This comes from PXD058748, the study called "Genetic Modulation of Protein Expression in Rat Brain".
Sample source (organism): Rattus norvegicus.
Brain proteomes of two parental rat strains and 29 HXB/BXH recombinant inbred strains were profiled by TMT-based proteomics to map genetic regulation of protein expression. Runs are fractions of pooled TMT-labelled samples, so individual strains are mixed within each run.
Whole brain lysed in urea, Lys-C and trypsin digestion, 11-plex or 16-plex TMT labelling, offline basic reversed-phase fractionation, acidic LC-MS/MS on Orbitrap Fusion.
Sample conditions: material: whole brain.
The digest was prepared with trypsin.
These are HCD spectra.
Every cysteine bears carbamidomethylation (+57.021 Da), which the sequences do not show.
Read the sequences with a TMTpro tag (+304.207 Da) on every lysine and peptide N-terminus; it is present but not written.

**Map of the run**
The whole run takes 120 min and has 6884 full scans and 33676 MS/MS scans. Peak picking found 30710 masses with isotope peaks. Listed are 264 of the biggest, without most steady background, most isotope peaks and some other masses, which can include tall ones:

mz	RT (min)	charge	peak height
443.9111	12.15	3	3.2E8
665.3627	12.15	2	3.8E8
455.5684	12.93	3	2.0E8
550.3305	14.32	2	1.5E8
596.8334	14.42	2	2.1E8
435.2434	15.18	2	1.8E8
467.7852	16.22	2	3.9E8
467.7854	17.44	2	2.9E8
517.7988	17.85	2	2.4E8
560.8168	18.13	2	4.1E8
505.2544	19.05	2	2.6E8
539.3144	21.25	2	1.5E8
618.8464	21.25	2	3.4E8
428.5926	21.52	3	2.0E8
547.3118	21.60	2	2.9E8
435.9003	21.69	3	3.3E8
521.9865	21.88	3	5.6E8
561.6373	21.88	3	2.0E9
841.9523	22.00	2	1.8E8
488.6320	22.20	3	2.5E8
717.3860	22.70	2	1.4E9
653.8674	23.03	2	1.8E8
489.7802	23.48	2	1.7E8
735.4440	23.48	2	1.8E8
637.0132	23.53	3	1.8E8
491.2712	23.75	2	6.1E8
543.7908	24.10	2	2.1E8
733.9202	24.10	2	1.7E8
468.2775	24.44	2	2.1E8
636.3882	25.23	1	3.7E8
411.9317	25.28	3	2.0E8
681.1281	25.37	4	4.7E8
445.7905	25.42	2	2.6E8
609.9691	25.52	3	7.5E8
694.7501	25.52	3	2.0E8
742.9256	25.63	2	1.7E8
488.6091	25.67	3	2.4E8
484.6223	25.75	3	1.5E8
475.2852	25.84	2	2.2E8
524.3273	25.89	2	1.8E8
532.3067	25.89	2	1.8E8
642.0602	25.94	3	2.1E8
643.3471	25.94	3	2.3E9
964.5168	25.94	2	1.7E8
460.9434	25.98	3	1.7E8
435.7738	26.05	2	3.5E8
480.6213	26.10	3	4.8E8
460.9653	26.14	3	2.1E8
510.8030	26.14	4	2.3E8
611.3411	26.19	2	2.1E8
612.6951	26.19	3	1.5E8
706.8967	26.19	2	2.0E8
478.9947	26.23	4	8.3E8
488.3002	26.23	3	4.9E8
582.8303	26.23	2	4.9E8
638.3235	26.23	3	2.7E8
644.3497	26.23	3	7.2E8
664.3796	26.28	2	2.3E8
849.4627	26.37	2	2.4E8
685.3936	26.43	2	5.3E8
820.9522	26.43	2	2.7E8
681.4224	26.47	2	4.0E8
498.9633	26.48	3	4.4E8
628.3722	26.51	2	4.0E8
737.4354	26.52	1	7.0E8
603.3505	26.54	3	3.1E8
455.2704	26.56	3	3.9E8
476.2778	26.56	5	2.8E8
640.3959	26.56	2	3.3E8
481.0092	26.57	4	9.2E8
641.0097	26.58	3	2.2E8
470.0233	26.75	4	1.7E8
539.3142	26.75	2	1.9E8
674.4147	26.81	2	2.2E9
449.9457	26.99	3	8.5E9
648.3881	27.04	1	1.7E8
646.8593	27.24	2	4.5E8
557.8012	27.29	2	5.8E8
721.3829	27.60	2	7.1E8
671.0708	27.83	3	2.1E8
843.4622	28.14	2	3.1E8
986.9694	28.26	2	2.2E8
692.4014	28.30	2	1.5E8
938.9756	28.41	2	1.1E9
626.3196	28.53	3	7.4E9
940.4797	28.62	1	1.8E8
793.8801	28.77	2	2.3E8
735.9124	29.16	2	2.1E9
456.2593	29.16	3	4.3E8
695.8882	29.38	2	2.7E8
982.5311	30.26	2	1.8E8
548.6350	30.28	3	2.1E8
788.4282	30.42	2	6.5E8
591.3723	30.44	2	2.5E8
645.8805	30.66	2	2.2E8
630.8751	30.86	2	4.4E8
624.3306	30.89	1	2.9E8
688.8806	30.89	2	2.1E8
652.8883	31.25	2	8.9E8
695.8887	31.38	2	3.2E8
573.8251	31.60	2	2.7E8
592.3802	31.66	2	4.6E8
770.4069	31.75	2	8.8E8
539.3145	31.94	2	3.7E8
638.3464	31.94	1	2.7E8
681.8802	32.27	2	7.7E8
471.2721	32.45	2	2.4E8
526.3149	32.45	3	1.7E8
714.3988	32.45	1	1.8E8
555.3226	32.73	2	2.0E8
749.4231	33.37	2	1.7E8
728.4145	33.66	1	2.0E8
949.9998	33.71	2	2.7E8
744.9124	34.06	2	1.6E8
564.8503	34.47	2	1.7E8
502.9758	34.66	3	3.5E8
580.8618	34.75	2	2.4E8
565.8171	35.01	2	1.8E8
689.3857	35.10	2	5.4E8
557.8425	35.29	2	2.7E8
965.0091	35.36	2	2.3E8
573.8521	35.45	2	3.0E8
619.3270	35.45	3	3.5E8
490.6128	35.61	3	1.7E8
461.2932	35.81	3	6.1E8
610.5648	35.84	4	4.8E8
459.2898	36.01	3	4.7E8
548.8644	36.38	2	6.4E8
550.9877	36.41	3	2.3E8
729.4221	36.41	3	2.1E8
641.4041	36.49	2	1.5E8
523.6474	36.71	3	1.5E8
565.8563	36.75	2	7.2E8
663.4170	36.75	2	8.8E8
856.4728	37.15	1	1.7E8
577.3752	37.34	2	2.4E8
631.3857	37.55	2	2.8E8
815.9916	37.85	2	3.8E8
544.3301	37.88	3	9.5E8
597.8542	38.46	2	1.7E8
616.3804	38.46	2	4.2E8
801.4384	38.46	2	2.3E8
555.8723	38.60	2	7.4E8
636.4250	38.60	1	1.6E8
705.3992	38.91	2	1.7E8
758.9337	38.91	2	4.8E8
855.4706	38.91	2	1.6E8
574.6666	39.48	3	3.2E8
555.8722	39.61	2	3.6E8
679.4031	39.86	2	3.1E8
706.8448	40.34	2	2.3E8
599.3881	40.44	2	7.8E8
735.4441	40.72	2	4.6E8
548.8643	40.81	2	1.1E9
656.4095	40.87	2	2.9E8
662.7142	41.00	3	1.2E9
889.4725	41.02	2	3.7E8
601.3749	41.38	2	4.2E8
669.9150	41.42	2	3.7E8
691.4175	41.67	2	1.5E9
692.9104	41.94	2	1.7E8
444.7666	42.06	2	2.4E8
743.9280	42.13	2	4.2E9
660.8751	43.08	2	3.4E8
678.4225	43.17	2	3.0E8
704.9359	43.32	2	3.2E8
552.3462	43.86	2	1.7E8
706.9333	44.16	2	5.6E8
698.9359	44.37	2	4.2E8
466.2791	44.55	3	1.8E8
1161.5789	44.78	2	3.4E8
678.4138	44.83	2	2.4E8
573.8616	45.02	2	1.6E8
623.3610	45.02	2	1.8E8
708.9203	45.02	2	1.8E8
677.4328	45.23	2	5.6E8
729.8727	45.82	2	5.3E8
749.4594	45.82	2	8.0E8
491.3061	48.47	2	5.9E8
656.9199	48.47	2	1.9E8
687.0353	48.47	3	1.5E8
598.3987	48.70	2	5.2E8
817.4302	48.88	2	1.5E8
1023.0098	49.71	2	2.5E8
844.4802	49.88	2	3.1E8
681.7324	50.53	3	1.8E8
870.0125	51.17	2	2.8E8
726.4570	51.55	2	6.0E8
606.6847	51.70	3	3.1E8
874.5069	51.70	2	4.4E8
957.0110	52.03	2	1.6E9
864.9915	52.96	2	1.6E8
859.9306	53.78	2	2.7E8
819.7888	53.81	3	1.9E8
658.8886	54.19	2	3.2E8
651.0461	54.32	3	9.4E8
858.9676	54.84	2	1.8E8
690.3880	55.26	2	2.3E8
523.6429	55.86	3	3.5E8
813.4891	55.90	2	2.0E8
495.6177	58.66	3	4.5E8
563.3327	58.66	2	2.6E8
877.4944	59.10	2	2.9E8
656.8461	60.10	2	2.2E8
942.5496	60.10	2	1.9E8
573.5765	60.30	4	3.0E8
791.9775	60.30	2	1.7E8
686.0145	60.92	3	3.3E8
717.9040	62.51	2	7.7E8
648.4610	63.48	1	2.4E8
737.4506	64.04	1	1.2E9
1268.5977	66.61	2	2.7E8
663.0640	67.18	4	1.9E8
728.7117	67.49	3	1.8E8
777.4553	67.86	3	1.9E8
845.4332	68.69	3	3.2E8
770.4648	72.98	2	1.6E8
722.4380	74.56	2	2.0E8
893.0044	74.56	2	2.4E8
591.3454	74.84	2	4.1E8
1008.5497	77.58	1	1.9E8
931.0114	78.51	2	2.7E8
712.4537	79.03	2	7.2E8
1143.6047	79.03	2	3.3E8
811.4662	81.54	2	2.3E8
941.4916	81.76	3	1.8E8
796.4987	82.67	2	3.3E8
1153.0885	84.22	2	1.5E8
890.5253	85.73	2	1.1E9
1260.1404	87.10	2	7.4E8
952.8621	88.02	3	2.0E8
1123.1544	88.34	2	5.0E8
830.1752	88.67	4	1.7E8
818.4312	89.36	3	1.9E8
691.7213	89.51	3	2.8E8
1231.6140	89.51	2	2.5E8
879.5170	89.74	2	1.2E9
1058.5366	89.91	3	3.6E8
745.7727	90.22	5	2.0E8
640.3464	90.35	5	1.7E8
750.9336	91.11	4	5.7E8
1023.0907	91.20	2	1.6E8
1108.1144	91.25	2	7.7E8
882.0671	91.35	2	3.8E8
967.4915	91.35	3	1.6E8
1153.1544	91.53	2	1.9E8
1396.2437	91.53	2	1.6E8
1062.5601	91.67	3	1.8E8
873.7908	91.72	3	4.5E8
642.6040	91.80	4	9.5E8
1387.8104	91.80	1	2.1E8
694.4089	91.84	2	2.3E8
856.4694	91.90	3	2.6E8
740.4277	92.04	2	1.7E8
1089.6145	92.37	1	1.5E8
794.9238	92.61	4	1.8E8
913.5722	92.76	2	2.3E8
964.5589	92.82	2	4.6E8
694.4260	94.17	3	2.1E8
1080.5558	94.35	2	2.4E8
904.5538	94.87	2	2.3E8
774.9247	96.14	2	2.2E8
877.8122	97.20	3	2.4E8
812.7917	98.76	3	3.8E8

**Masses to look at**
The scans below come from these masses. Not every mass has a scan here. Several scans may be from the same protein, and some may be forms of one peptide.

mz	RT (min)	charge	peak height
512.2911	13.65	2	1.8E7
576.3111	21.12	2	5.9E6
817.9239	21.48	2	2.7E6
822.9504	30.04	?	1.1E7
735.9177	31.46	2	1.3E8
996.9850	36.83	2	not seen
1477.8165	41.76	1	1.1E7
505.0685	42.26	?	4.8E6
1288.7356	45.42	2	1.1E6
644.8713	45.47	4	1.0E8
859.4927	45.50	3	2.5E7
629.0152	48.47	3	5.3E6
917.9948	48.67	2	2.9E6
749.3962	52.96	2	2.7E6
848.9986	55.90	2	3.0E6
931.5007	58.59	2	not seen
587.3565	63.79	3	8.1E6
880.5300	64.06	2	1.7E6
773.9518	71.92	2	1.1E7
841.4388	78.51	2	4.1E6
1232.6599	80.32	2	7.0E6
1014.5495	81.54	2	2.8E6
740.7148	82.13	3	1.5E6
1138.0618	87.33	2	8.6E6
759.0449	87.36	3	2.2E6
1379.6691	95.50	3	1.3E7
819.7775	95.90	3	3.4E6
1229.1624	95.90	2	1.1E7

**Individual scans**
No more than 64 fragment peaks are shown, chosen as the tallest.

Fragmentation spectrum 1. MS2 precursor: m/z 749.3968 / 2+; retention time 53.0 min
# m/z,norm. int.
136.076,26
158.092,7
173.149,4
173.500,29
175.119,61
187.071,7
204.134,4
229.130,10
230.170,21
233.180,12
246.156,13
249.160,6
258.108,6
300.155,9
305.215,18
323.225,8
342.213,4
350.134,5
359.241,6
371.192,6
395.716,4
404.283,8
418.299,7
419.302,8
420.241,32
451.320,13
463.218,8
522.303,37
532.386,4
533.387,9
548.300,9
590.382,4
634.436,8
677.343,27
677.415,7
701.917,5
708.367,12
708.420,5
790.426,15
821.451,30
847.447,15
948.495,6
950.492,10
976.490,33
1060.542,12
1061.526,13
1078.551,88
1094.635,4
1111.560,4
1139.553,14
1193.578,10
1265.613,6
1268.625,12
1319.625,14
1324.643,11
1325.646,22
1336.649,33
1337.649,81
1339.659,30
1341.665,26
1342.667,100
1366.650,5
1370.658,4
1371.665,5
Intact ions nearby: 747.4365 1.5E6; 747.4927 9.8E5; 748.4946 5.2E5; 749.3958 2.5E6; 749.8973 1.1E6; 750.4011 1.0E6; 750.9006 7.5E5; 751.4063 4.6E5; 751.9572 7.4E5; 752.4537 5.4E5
Possible peptides:
- DQELGEYLAR (99%)
Assignments: y_9 (1078.551) | y_1 (175.119) | y_4 (522.303) | b_6 (976.490) | b_1 (420.241) | y_7 (821.451) | b_3 (677.343) | imm(Y) (136.076) | cleaved tag (305.215) | b_5 (847.447) | b_4 (790.426) | b_7 (1139.553) | y_2 (246.156) | y_9-NH3 (1061.526) | y_6 (708.367) | y_9-H2O (1060.542) | y_2-NH3 (229.130) | y_8 (950.492) | b_2 (548.300) | internal-ELG (300.155) | internal-LGEY (463.218) | y_1-NH3 (158.092) | internal-GE (187.071) | internal-QEL (371.192) | a_6 (948.495) | y_3 (359.241) | internal-QE (258.108) | internal-GEY (350.134) | a_7 (1111.560) | y_3-NH3 (342.213)

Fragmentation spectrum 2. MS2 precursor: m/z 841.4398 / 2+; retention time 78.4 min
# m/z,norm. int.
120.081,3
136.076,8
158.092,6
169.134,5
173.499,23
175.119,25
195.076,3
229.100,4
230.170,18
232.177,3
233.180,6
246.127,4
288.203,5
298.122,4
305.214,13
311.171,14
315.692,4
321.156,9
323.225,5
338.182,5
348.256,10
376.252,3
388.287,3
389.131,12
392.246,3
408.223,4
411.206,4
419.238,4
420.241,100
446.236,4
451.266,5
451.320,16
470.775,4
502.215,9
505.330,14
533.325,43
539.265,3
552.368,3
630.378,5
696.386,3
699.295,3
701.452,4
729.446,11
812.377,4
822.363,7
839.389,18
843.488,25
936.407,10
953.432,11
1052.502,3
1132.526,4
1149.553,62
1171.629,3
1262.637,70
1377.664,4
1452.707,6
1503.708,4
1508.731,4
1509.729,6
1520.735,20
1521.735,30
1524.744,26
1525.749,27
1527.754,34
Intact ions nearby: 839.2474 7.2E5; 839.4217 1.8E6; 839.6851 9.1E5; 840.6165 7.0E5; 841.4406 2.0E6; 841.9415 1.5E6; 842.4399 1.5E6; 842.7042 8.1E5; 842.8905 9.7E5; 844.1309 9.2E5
Possible peptides:
- DIPVNPMCIYR (99%)
Assignments: b_1 (420.241) | y_10 (1262.637) | y_9 (1149.553) | b_2 (533.325) | y_1 (175.119) | b_5 (843.488) | y_6 (839.389) | internal-PVN (311.171) | a_2 (505.330) | cleaved tag (305.214) | internal-PMC (389.131) | b_4 (729.446) | y_7 (953.432) | y_7-NH3 (936.407) | internal-PMCI (502.215) | y_2-NH3 (321.156) | imm(Y) (136.076) | y_6-NH3 (822.363) | y_1-NH3 (158.092) | b_3 (630.378) | y_3 (451.266) | y_2 (338.182) | y_9-NH3 (1132.526) | internal-PM (229.100) | internal-PVNP (408.223) | a_4 (701.452) | y_8 (1052.502) | internal-PVNPM (539.265) | a_1 (392.246) | internal-PVNPMC (699.295)

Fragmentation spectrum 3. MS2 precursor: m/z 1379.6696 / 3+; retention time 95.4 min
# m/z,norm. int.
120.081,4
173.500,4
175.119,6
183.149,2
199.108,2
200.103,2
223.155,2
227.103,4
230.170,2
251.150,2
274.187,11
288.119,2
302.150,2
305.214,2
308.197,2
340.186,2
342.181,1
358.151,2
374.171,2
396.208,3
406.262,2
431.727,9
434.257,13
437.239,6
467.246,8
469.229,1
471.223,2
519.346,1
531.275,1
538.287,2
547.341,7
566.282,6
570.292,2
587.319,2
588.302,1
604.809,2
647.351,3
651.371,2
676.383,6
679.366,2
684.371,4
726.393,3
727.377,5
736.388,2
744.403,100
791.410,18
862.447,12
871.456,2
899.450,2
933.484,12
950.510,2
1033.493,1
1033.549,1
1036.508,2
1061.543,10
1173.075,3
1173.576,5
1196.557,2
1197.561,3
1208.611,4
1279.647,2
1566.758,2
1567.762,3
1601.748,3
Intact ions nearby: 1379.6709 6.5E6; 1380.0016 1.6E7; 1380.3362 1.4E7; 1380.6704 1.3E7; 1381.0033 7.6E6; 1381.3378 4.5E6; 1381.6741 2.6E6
Possible peptides:
- EIEDAAQFATADPEPPLEELGYHIYSSDPPFEVR (99%)
Assignments: y_6 (744.403) | b_4 (791.410) | b_1 (434.257) | b_6 (933.484) | b_5 (862.447) | y_2 (274.187) | b_7 (1061.543) | b_2 (547.341) | internal-EPPL (437.239) | b_3 (676.383) | internal-PPLEE (566.282) | y_1 (175.119) | y_20^2+ 13C (1173.576) | y_6-NH3 (727.377) | internal-PE (227.103) | imm(F) (120.081) | b_8 (1208.611) | y_32^3+ (1197.561) | y_6-H2O (726.393) | b_12 13C (1567.762) | y_5 (647.351) | y_20^2+ (1173.075) | internal-HI-CO (223.155) | internal-PPL (308.197) | b_12 (1566.758) | b_9 (1279.647) | y_10 (1196.557) | internal-PPFE (471.223) | internal-HI (251.150) | internal-PPLEEL (679.366) | internal-PPFEV (570.292) | internal-GYH (358.151) | internal-PE-CO (199.108) | internal-TAD (288.119) | a_1 (406.262) | internal-AQ (200.103) | internal-PLE (340.186) | cleaved tag (305.214) | internal-PFE (374.171) | internal-PPF (342.181) | a_7 (1033.549) | y_9 (1033.493) | internal-PLEE (469.229) | a_2 (519.346)

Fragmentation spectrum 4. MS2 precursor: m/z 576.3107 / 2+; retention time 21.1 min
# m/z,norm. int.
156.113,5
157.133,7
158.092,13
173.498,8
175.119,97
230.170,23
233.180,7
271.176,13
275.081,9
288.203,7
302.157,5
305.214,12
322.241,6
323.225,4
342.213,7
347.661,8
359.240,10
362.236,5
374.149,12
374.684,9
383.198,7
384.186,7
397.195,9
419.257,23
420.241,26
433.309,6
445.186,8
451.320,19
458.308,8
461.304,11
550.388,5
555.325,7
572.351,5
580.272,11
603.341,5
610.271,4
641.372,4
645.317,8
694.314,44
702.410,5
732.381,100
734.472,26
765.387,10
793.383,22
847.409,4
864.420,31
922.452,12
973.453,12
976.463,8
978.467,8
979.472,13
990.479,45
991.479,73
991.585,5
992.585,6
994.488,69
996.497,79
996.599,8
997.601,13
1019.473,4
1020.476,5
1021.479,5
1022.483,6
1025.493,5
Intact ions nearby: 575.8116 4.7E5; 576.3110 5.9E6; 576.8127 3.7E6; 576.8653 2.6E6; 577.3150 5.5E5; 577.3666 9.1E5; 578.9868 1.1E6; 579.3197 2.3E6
Possible peptides:
- DCNVAIR (99%)
Assignments: y_6 (732.381) | y_1 (175.119) | b_3 (694.314) | b_5 (864.420) | b_1 (420.241) | b_4 (793.383) | y_1-NH3 (158.092) | y_2-NH3 (271.176) | cleaved tag (305.214) | internal-CNV (374.149) | b_2 (580.272) | y_3 (359.240) | a_4 (765.387) | internal-CNVA (445.186) | y_4 (458.308) | y_5-NH3 (555.325) | y_3-NH3 (342.213) | y_2 (288.203) | y_5 (572.351)

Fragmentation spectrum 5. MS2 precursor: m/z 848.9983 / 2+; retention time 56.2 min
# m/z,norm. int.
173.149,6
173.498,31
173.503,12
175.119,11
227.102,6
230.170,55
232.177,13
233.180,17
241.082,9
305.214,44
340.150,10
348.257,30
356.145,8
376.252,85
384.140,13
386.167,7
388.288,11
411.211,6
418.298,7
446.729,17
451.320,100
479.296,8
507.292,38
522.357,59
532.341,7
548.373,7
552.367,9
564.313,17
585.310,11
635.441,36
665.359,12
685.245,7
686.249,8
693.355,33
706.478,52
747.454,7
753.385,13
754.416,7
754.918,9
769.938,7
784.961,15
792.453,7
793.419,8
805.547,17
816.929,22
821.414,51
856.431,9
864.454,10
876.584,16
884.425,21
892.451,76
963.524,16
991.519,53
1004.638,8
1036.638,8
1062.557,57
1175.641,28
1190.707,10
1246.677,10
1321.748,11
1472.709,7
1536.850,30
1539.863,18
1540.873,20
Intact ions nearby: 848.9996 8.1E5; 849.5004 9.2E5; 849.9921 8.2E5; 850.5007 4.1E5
Possible peptides:
- AMGEQAVALAK (99%)
Assignments: y_1 (451.320) | b_1 (376.252) | b_6 (892.451) | y_2 (522.357) | b_8 (1062.557) | b_7 (991.519) | y_4 (706.478) | b_5 (821.414) | cleaved tag (305.214) | b_2 (507.292) | y_3 (635.441) | b_4 (693.355) | a_1 (348.257) | b_9 (1175.641) | y_5 (805.547) | b_3 (564.313) | y_6 (876.584) | a_7 (963.524) | a_4 (665.359) | y_10 (1321.748) | y_9 (1190.707) | b_10 (1246.677) | a_6 (864.454) | y_7 (1004.638) | a_5 (793.419) | a_2 (479.296) | internal-GEQA (386.167)

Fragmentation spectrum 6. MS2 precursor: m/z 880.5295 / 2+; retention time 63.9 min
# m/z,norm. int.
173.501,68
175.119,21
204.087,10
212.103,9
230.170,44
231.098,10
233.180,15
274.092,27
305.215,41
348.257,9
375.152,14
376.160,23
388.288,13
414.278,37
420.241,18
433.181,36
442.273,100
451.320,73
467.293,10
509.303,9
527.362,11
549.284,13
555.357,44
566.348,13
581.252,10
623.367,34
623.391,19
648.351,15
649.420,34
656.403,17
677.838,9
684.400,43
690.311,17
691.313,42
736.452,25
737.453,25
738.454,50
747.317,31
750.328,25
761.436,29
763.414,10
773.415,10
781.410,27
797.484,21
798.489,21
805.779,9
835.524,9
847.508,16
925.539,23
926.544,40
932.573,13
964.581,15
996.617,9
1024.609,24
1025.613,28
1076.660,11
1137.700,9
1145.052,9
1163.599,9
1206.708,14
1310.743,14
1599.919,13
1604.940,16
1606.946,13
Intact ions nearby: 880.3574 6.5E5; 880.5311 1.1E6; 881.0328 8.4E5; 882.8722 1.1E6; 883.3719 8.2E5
Possible peptides:
- HIEIQVLGDK (99%)
Assignments: b_1 (442.273) | y_1 (451.320) | b_2 (555.357) | b_3 (684.400) | cleaved tag (305.215) | a_1 (414.278) | y_3 (623.367) | b_6 13C (1025.613) | y_4 (736.452) | b_6 (1024.609) | b_5 (925.539) | b_4 13C (798.489) | b_4 (797.484) | a_3 (656.403) | y_2 (566.348) | y_7 (1076.660) | a_2 (527.362) | y_5 (835.524) | b_7 (1137.700) | a_6 (996.617)

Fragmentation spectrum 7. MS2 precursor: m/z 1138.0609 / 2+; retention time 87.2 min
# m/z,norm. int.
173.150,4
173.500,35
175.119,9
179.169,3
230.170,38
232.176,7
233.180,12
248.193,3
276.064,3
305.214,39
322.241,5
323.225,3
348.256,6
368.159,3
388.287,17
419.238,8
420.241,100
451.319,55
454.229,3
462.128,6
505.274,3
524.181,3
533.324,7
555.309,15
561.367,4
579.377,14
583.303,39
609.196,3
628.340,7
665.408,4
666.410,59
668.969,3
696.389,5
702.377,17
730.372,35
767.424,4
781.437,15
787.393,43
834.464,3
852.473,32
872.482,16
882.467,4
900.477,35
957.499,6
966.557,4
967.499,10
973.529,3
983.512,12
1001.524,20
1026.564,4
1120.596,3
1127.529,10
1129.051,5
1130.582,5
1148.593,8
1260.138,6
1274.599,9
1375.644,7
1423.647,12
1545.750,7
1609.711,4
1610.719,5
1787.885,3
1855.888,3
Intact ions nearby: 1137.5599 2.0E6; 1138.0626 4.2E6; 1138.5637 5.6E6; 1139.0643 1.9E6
Possible peptides:
- DYFGLTFCDADSQK (99%)
Assignments: b_1 (420.241) | y_3 (666.410) | y_1 (451.319) | b_4 (787.393) | b_2 (583.303) | cleaved tag (305.214) | b_3 (730.372) | b_5 (900.477) | y_5 (852.473) | b_6 (1001.524) | a_3 (702.377) | a_5 (872.482) | a_2 (555.309) | y_4 (781.437) | y_2 (579.377) | b_9 (1423.647) | b_6-H2O (983.512) | y_7 (1127.529) | y_6 (967.499) | y_8 (1274.599) | b_7 (1148.593) | y_11 (1545.750) | y_9 (1375.644) | internal-CDAD (462.128) | b_7-H2O (1130.582) | prec-H2O^2+ (1129.051) | b_11 13C (1610.719) | b_5-H2O (882.467) | y_2-H2O (561.367) | b_11 (1609.711) | a_7 (1120.596) | y_13 (1855.888) | y_5-H2O (834.464) | internal-CD (276.064) | internal-YFG (368.159) | internal-TFCD (524.181) | a_6 (973.529)

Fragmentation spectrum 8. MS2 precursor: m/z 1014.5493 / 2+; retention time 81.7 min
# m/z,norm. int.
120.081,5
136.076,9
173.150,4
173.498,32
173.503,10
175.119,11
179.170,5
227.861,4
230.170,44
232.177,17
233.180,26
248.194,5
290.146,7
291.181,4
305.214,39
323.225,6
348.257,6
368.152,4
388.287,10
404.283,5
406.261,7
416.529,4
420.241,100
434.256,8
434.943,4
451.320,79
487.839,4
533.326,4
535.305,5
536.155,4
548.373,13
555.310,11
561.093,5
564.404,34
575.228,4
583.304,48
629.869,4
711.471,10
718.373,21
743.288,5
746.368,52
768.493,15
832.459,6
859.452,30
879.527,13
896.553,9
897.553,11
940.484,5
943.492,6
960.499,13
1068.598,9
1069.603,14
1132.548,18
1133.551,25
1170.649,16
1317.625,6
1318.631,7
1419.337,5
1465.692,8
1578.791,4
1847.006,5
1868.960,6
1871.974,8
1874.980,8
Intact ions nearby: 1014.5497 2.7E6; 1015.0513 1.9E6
Possible peptides:
- DYYLTGDQGFLK (99%)
Assignments: b_1 (420.241) | y_1 (451.320) | b_3 (746.368) | b_2 (583.304) | cleaved tag (305.214) | y_2 (564.404) | b_4 (859.452) | b_7 13C (1133.551) | a_3 (718.373) | b_7 (1132.548) | y_4 (768.493) | y_5-NH3 (879.527) | b_5 (960.499) | a_2 (555.310) | y_3 (711.471) | imm(Y) (136.076) | y_5 (896.553) | y_7 (1068.598) | b_9 13C (1318.631) | b_9 (1317.625) | imm(F) (120.081)

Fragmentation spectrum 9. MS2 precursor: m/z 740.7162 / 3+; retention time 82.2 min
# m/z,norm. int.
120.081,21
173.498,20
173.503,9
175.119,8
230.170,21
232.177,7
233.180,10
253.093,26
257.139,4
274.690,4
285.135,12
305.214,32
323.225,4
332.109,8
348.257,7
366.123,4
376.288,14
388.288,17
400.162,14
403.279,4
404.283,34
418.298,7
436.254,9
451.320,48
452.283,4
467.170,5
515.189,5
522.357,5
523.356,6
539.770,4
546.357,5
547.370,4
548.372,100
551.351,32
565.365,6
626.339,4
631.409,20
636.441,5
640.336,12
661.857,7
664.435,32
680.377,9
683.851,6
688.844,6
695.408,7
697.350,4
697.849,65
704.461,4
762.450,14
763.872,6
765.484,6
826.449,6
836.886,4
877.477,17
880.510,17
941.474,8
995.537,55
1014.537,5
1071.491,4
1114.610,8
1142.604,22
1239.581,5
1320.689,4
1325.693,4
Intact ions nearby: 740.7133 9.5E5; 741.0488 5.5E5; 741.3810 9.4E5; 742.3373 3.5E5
Possible peptides:
- VFITDDFHDMM[+15.9949]PK (95%)
Assignments: y_2 (548.372) | b_9^2+ (697.849) | b_6 (995.537) | y_1 (451.320) | b_1 (404.283) | b_3 (664.435) | cleaved tag (305.214) | b_2 (551.351) | internal-HD (253.093) | b_7 (1142.604) | imm(F) (120.081) | y_3-CH4SO (631.409) | y_5-CH4SO (877.477) | b_5 (880.510) | internal-DFH (400.162) | a_1 (376.288) | y_4-CH4SO (762.450) | internal-FH (285.135) | b_8^2+ (640.336) | internal-TDD (332.109) | a_7 (1114.610) | y_5 (941.474) | y_3 (695.408) | b_4 (765.484) | a_2 (523.356) | b_9-H2O^2+ (688.844) | y_4 (826.449) | a_3 (636.441) | y_6-CH4SO (1014.537) | internal-DDFH (515.189) | y_2^2+ (274.690) | internal-FH-CO (257.139) | y_6^2+ (539.770) | b_11^2+ (836.886)

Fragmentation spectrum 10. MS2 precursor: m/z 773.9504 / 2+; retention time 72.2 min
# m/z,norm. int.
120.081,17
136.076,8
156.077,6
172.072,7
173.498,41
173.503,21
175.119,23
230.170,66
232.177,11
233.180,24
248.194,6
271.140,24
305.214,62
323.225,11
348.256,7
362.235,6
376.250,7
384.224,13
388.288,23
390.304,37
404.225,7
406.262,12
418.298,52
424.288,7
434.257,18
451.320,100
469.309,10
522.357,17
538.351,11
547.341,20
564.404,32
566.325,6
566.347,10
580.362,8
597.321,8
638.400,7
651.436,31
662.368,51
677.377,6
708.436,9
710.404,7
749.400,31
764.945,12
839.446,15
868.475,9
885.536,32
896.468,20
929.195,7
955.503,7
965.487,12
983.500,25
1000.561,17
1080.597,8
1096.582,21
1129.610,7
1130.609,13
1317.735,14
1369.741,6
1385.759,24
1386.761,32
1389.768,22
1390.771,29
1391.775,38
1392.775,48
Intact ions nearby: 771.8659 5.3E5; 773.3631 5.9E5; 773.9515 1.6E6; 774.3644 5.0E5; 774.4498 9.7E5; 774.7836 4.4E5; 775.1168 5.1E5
Possible peptides:
- IEDSFSLK (99%)
Assignments: y_1 (451.320) | cleaved tag (305.214) | b_1 (418.298) | b_3 (662.368) | a_1 (390.304) | y_2 (564.404) | y_5 (885.536) | b_4 (749.400) | y_3 (651.436) | b_6 (983.500) | b_7 (1096.582) | b_2 (547.341) | b_5 (896.468) | imm(F) (120.081) | y_6 (1000.561) | prec-H2O^2+ (764.945) | b_6-H2O (965.487) | a_5 (868.475) | a_6 (955.503) | y_7 (1129.610)

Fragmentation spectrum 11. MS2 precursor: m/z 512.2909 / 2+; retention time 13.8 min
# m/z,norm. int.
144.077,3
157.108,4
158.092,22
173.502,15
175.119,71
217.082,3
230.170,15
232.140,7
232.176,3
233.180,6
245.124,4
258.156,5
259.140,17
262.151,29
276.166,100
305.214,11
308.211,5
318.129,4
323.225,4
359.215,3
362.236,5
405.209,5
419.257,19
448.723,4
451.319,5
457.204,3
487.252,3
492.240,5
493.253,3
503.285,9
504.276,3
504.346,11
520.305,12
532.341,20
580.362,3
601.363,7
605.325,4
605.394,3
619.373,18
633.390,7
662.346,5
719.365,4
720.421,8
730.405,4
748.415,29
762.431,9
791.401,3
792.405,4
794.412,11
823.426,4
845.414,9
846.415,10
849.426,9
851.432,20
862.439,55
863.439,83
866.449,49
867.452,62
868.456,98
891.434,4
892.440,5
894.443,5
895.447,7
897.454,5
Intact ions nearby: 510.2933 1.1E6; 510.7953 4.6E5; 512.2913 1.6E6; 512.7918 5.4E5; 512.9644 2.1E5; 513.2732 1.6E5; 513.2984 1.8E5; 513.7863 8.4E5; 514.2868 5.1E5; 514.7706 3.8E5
Possible peptides:
- GGISETR (99%)
Assignments: y_2 (276.166) | y_1 (175.119) | b_5 (748.415) | y_1-NH3 (158.092) | b_3 (532.341) | b_2 (419.257) | b_4 (619.373) | y_2-NH3 (259.140) | cleaved tag (305.214) | a_3 (504.346) | prec-H2O^2+ (503.285) | a_5 (720.421) | b_4-H2O (601.363) | y_6 (662.346) | y_3 (405.209) | y_2-H2O (258.156) | y_4 (492.240) | b_1 (362.236) | b_5-H2O (730.405) | y_5 (605.325) | y_1-H2O (157.108) | internal-SET (318.129)

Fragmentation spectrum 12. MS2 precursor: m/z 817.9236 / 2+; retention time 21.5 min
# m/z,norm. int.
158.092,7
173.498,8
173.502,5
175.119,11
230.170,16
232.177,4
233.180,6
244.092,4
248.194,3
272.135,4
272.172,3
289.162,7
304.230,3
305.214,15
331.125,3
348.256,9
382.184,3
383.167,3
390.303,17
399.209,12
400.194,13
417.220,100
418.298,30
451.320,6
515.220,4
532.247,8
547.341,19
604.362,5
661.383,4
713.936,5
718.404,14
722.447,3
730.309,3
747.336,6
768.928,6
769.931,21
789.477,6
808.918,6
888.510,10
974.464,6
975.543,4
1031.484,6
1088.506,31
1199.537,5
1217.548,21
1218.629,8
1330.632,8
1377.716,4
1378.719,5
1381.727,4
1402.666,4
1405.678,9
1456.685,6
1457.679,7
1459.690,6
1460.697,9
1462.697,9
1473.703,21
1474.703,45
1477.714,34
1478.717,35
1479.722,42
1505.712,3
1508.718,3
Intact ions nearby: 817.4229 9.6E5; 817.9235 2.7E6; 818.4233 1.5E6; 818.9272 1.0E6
Possible peptides:
- LEGGGVASQDQGGR (99%)
Assignments: y_4 (417.220) | y_12 (1088.506) | b_1 (418.298) | y_13 (1217.548) | b_2 (547.341) | a_1 (390.303) | cleaved tag (305.214) | b_5 (718.404) | y_4-NH3 (400.194) | y_4-H2O (399.209) | y_1 (175.119) | b_7 (888.510) | b_10 (1218.629) | y_5 (532.247) | y_3 (289.162) | y_1-NH3 (158.092) | y_11 (1031.484) | prec-H2O^2+ (808.918) | y_7 (747.336) | y_10 (974.464) | b_3 (604.362) | y_13-H2O (1199.537) | y_5-NH3 (515.220) | y_3-NH3 (272.135) | b_8 (975.543) | internal-QD (244.092) | b_4 (661.383) | internal-SQD (331.125) | y_7-NH3 (730.309)

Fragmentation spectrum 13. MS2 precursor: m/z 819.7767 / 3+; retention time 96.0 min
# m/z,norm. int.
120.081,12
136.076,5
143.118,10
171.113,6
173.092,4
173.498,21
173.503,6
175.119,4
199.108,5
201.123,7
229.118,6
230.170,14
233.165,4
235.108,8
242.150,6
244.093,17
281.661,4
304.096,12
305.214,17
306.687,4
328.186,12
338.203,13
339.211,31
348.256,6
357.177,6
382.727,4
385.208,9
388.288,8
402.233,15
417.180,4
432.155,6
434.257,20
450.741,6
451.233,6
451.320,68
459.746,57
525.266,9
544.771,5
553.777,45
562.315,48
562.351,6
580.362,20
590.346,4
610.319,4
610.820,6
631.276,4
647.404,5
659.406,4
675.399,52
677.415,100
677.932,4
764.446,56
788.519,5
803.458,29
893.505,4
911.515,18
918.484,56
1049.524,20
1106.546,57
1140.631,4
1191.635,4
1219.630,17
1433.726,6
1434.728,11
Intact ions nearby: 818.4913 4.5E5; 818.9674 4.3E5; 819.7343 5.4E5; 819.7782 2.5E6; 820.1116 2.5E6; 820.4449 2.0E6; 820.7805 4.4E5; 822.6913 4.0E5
Possible peptides:
- EQLQDMGLVDLFSPEK (99%)
Assignments: y_3 (677.415) | y_1 (451.320) | b_7 (1106.546) | b_5 (918.484) | y_4 (764.446) | b_3 (675.399) | b_2 (562.315) | y_3^2+ (339.211) | b_4 (803.458) | y_2 (580.362) | b_6 (1049.524) | b_1 (434.257) | y_5 (911.515) | b_8 (1219.630) | cleaved tag (305.214) | internal-QD (244.093) | internal-LVD (328.186) | internal-DMG (304.096) | imm(F) (120.081) | internal-GL-CO (143.118) | internal-GLVD (385.208) | internal-FS (235.108) | internal-DL-CO (201.123) | y_2-H2O (562.351) | internal-GL (171.113) | internal-QDMG (432.155) | internal-LQD (357.177) | b_10 (1433.726) | internal-QL (242.150) | internal-DL (229.118) | a_3 (647.404) | internal-DMGL (417.180) | a_8 (1191.635) | y_5-H2O (893.505) | y_4^2+ (382.727) | y_3-H2O (659.406)

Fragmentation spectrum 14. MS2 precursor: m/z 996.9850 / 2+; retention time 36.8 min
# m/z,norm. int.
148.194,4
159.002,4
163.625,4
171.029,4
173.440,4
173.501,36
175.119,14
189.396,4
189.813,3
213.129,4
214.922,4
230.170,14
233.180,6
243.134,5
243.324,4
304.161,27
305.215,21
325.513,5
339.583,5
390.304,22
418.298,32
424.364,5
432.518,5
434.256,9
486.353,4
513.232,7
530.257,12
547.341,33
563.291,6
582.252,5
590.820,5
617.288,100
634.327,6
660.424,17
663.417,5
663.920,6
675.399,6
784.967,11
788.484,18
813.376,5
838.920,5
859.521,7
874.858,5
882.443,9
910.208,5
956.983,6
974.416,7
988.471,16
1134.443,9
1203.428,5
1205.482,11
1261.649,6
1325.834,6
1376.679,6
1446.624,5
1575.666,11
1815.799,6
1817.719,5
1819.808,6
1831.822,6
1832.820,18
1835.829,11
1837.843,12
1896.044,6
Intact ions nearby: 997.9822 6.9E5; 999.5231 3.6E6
Possible peptides:
- IELQACNQDSPEER (99%)
Assignments: y_5 (617.288) | b_2 (547.341) | b_1 (418.298) | y_2 (304.161) | a_1 (390.304) | cleaved tag (305.215) | b_4 (788.484) | b_3 (660.424) | prec-NH3^2+ (988.471) | y_1 (175.119) | y_4 (530.257) | y_13 (1575.666) | y_10 (1205.482) | y_9 (1134.443) | y_8 (974.416) | y_4-NH3 (513.232) | b_5 (859.521) | b_9 (1376.679) | b_8 (1261.649) | y_12 (1446.624) | internal-EL (243.134)

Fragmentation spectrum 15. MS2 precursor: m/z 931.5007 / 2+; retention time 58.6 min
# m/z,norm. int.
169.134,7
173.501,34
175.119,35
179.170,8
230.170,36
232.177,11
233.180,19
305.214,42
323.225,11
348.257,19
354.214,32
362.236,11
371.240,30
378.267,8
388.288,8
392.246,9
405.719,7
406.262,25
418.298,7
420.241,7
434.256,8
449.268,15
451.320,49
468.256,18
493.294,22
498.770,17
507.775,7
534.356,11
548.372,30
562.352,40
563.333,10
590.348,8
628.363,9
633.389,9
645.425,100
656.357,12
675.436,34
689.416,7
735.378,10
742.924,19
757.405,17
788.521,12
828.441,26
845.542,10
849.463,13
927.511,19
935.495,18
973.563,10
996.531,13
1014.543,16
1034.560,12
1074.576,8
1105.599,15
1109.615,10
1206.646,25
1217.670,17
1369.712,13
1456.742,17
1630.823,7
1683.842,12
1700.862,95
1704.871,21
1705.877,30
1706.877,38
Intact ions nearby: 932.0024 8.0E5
Possible peptides:
- TSYTAVSLYSNPVR (99%)
Assignments: cleaved tag (305.214) | y_1 (175.119) | y_3-NH3 (354.214) | y_3 (371.240) | b_5 (828.441) | y_11 (1206.646) | b_1 (406.262) | b_2 (493.294) | b_6 (927.511) | y_8 (935.495) | y_8^2+ (468.256) | y_13 (1456.742) | b_4 (757.405) | b_7 (1014.543) | y_10 (1105.599) | b_7-H2O (996.531) | y_12 (1369.712) | y_9 (1034.560) | b_3 (656.357) | b_8-H2O (1109.615) | y_6 (735.378) | a_3 (628.363) | a_1 (378.267)

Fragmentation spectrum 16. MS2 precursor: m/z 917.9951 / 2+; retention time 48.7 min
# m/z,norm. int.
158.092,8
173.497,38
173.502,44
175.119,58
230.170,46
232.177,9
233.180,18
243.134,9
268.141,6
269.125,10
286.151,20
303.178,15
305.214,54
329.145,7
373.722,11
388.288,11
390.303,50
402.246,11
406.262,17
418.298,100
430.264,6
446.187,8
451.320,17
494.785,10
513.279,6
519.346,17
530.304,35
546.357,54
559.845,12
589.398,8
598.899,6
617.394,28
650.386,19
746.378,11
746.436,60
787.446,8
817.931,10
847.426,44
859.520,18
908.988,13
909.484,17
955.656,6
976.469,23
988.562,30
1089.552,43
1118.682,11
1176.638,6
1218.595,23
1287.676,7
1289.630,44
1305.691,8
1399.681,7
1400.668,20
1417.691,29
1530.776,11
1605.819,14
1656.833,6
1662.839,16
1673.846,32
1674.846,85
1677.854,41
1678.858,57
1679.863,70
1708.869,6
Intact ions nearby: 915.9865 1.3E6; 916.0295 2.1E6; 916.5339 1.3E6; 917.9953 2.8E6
Possible peptides:
- LQAELETSEQVQR (99%)
Assignments: b_1 (418.298) | b_4 (746.436) | y_1 (175.119) | b_2 (546.357) | cleaved tag (305.214) | a_1 (390.303) | y_7 (847.426) | y_11 (1289.630) | y_9 (1089.552) | y_4 (530.304) | b_6 (988.562) | y_12 (1417.691) | b_3 (617.394) | y_10 (1218.595) | y_8 (976.469) | y_2-NH3 (286.151) | y_12-NH3 (1400.668) | b_5 (859.520) | prec-NH3^2+ (909.484) | y_2 (303.178) | prec-H2O^2+ (908.988) | y_6 (746.378) | y_3 (402.246) | internal-EL (243.134) | a_3 (589.398) | b_9 (1305.691) | y_1-NH3 (158.092) | internal-TSEQ (446.187) | internal-QAE (329.145) | b_9-H2O (1287.676) | y_12-H2O (1399.681) | b_8 (1176.638) | y_4-NH3 (513.279)

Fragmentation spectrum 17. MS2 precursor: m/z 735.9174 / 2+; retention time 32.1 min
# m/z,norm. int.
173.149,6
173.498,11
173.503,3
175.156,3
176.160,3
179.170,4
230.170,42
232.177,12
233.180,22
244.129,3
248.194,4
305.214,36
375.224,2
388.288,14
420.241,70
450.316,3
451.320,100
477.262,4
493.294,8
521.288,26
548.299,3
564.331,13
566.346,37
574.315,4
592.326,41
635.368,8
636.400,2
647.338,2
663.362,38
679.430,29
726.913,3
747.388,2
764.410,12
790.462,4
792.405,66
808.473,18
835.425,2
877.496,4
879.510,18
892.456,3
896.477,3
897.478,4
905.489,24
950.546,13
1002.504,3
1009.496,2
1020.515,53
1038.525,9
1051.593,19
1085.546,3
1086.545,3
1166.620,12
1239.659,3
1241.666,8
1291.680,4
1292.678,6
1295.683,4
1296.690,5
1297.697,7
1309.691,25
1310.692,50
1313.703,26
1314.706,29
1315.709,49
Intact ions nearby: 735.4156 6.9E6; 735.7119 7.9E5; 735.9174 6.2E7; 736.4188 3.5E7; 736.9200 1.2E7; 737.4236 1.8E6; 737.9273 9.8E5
Possible peptides:
- DTAAELDK (99%)
Assignments: y_1 (451.320) | b_1 (420.241) | b_5 (792.405) | b_7 (1020.515) | b_3 (592.326) | b_4 (663.362) | y_2 (566.346) | cleaved tag (305.214) | y_3 (679.430) | b_2 (521.288) | b_6 (905.489) | y_7 (1051.593) | y_5 (879.510) | y_4 (808.473) | a_3 (564.331) | y_6 (950.546) | a_5 (764.410) | a_4 (635.368) | a_2 (493.294) | a_6 (877.496) | y_4-H2O (790.462) | b_3-H2O (574.315) | b_7-H2O (1002.504) | prec-H2O^2+ (726.913) | internal-TAA (244.129)

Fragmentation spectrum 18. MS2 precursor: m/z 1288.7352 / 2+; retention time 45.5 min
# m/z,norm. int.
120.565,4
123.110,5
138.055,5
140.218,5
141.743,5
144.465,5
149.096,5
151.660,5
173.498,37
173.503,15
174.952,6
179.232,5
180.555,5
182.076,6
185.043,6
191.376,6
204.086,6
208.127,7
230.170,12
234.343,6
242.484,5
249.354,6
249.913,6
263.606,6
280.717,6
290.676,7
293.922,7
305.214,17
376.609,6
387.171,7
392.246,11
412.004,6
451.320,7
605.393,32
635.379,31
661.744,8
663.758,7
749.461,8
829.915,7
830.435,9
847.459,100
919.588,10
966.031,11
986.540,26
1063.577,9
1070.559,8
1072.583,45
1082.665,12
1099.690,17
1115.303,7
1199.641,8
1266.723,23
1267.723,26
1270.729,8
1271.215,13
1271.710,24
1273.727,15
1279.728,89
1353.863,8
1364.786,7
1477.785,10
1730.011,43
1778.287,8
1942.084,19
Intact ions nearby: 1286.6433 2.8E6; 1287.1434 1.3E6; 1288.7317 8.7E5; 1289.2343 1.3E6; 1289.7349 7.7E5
Possible peptides:
- SSRPDTLLSSEQPLRPGK (90%)
Assignments: b_5 (847.459) | prec-H2O^2+ (1279.728) | y_13 (1730.011) | y_3 (605.393) | b_3 (635.379) | b_15^2+ (986.540) | y_15 (1942.084) | y_7 (1099.690) | cleaved tag (305.214) | y_7-NH3 (1082.665) | b_1 (392.246) | b_11 (1477.785) | b_5-NH3 (830.435) | b_17^2+ (1063.577) | y_1 (451.320)

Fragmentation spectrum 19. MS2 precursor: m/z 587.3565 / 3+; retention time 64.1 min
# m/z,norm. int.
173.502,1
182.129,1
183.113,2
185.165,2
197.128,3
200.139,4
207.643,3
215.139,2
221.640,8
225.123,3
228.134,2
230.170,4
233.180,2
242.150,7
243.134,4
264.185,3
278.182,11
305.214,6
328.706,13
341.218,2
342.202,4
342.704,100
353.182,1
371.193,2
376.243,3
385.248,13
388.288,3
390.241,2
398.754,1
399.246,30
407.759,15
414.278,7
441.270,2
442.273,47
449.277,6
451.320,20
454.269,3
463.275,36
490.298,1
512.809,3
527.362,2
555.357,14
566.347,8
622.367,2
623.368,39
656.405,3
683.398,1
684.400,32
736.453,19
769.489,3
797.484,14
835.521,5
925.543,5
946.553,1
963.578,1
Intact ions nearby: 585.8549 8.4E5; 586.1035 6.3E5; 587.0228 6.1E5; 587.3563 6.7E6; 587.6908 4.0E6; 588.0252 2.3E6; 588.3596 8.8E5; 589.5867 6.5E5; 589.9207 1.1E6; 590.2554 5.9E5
Same neutral mass as scan 6, at another charge and at about the same time. The peaks in common include scan 6's b_3, b_4, b_5, y_1, y_2, y_3, y_4 and y_5.
Possible peptides:
- HIEIQVLGDK (99%)
Assignments: b_3^2+ (342.704) | b_1 (442.273) | y_3 (623.368) | b_5^2+ (463.275) | b_3 (684.400) | b_4^2+ (399.246) | y_1 (451.320) | y_4 (736.453) | b_4 (797.484) | b_2 (555.357) | b_2^2+ (278.182) | y_2 (566.347) | b_1^2+ (221.640) | internal-IQ (242.150) | a_1 (414.278) | cleaved tag (305.214) | y_5 (835.521) | b_5 (925.543) | internal-QV-CO (200.139) | internal-IE (243.134) | b_5-H2O^2+ (454.269) | a_4 (769.489) | b_6^2+ (512.809) | internal-IE-H2O (225.123) | a_3 (656.405) | a_2 (527.362) | internal-IE-CO (215.139) | b_4-H2O^2+ (390.241) | internal-IQV (341.218) | internal-QV (228.134) | internal-EIQ (371.193) | y_6-NH3 (946.553) | internal-EIQ-H2O (353.182) | y_6 (963.578)

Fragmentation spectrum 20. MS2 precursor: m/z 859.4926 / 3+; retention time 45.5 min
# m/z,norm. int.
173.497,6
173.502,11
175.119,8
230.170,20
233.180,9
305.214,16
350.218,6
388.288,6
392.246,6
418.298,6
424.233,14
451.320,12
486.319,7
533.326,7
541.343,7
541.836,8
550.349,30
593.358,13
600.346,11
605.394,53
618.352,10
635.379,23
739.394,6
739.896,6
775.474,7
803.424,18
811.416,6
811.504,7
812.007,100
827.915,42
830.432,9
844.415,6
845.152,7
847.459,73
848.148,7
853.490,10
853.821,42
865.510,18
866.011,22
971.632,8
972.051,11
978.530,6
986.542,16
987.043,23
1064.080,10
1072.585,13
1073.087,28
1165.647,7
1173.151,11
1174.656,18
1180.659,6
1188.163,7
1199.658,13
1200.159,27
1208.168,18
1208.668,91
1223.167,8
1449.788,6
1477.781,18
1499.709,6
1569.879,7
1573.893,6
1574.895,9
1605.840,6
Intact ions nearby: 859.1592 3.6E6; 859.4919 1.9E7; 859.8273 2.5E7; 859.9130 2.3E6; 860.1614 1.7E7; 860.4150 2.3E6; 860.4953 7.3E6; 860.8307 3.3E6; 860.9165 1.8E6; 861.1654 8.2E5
Same neutral mass as scan 18, at another charge and at about the same time. Shared peaks include scan 18's b_1, b_3, b_5, b_11, b_15^2+, y_1 and y_3.
Possible peptides:
- SSRPDTLLSSEQPLRPGK (90%)
Assignments: b_5 (847.459) | y_3 (605.394) | prec-NH3^3+ (853.821) | y_7^2+ (550.349) | b_3 (635.379) | b_15^2+ 13C (987.043) | y_13^2+ 13C (866.011) | b_11 (1477.781) | y_13^2+ (865.510) | b_12^2+ (803.424) | b_15^2+ (986.542) | cleaved tag (305.214) | b_5^2+ (424.233) | y_1 (451.320) | prec-H2O^3+ (853.490) | b_3-NH3 (618.352) | b_5-NH3 (830.432) | y_7-NH3^2+ (541.836) | y_6 (971.632) | y_6^2+ (486.319) | b_1 (392.246) | b_11^2+ 13C (739.896) | a_11 (1449.788) | b_11^2+ (739.394) | b_12 (1605.840)

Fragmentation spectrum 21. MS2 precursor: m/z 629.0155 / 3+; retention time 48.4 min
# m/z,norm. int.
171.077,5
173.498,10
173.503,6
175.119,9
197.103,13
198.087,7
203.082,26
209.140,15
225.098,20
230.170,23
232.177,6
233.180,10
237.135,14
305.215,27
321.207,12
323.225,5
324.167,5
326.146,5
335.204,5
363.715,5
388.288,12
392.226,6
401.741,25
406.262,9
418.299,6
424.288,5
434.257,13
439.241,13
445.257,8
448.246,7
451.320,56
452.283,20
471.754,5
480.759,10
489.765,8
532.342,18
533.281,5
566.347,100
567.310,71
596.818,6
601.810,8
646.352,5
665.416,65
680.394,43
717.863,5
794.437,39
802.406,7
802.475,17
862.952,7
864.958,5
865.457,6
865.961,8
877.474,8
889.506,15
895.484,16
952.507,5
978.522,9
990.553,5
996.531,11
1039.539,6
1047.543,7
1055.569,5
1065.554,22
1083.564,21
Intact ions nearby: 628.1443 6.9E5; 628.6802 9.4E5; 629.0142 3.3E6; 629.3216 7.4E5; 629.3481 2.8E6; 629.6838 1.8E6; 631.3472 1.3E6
Possible peptides:
- FDLNTTSHVDK (99%)
Assignments: y_2 (566.347) | b_2 (567.310) | y_3 (665.416) | y_1 (451.320) | b_3 (680.394) | b_4 (794.437) | cleaved tag (305.215) | y_4^2+ (401.741) | b_7-H2O (1065.554) | b_7 (1083.564) | internal-SH (225.098) | b_1 (452.283) | y_4 (802.475) | b_5 (895.484) | internal-HV-CO (209.140) | y_5 (889.506) | internal-HV (237.135) | internal-SH-CO (197.103) | b_6 (996.531) | b_6-H2O (978.522) | b_5-H2O (877.474) | y_5^2+ (445.257) | b_8-H2O^2+ (601.810) | b_10^2+ (717.863) | a_1 (424.288) | internal-TSH (326.146) | internal-SHV (324.167) | y_6 (990.553) | a_7 (1055.569)

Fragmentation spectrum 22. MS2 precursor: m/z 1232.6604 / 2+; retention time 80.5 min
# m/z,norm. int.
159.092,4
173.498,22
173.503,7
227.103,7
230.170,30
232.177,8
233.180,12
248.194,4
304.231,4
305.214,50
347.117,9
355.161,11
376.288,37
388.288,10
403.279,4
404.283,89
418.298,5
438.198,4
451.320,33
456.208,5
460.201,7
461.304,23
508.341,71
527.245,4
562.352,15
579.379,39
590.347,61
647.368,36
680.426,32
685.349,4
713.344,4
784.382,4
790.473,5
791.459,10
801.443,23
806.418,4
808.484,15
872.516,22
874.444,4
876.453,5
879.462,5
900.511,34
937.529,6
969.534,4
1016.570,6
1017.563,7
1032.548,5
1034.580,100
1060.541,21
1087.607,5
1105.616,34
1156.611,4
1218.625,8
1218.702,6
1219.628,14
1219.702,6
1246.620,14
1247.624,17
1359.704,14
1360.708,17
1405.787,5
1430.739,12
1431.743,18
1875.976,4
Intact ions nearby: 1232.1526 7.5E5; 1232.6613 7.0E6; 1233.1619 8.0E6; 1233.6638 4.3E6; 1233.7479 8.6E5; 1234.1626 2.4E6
Possible peptides:
- VGEGPGVCWLAPEQTAGK (99%)
Assignments: y_7 (1034.580) | b_1 (404.283) | y_2 (508.341) | b_3 (590.347) | cleaved tag (305.214) | y_3 (579.379) | a_1 (376.288) | b_4 (647.368) | y_8 (1105.616) | b_7 (900.511) | y_1 (451.320) | y_4 (680.426) | b_2 (461.304) | b_6 (801.443) | a_7 (872.516) | b_8 (1060.541) | b_11 13C (1431.743) | b_9 13C (1247.624) | b_10 13C (1360.708) | a_3 (562.352) | y_5 (808.484) | b_9 (1246.620) | b_10 (1359.704) | b_11 (1430.739) | internal-PEQ (355.161) | y_5-NH3 (791.459) | internal-CW (347.117) | a_9 (1218.625) | internal-CWL (460.201) | internal-PE (227.103) | y_7-H2O (1016.570) | y_9 13C (1219.702) | y_9 (1218.702) | y_6 (937.529) | a_8 (1032.548) | y_5-H2O (790.473) | internal-PEQT (456.208) | y_8-H2O (1087.607) | internal-PEQTA (527.245) | imm(W) (159.092) | internal-PGVCWL (713.344)

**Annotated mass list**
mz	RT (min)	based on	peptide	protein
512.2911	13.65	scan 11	GGISETR	Epb41l3
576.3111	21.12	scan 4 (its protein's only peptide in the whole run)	DCNVAIR	Washc5 (rests on one peptide)
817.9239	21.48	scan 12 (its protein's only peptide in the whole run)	LEGGGVASQDQGGR	Safb2 (rests on one peptide)
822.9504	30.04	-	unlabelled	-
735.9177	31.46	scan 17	DTAAELDK	Map1a
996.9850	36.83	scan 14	IELQACNQDSPEER	Insr
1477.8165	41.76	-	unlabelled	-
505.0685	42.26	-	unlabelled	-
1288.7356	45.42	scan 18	SSRPDTLLSSEQPLRPGK	Map1a
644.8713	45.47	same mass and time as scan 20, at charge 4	SSRPDTLLSSEQPLRPGK	Map1a
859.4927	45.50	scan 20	SSRPDTLLSSEQPLRPGK	Map1a
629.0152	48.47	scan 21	FDLNTTSHVDK	Ppp6r2
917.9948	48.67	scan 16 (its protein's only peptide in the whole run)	LQAELETSEQVQR	Rabep2 (rests on one peptide)
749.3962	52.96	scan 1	DQELGEYLAR	Scg2
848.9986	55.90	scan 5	AMGEQAVALAK	a variant or close relative of Pcca
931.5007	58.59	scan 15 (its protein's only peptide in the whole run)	TSYTAVSLYSNPVR	Dcn (rests on one peptide)
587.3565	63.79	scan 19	HIEIQVLGDK	Pcca
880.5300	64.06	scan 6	HIEIQVLGDK	Pcca
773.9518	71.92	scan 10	IEDSFSLK	Antithrombin-III (A6ID68)
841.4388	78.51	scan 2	DIPVNPMCIYR	Antithrombin-III (A6ID68)
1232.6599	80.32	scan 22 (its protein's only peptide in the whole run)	VGEGPGVCWLAPEQTAGK	Rnpep (rests on one peptide)
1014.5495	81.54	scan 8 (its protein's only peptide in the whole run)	DYYLTGDQGFLK	Gba2 (rests on one peptide)
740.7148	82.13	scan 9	VFITDDFHDMM[+15.9949]PK	Hsp90b1
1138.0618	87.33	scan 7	DYFGLTFCDADSQK	Epb41l1
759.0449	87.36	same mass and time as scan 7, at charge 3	DYFGLTFCDADSQK	Epb41l1
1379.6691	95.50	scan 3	EIEDAAQFATADPEPPLEELGYHIYSSDPPFEVR	Pdha1
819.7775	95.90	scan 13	EQLQDMGLVDLFSPEK	Antithrombin-III (A6ID68)
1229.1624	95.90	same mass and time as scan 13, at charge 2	EQLQDMGLVDLFSPEK	Antithrombin-III (A6ID68)

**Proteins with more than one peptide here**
- Scans 2, 10 and 13: 3 peptides of Antithrombin-III (rCG_45963, A6ID68). These scans cover residues 15-25 and 326-349 of its 433 residues.
- Scans 5, 6 and 19: 2 peptides of Propionyl-CoA carboxylase alpha chain, mitochondrial (Pcca, P14882) or of its close relatives.
- Scans 17, 18 and 20: 2 peptides of Microtubule-associated protein 1A (Map1a, P34926). These scans cover residues 1387-1394 and 2375-2392 of its 2774 residues.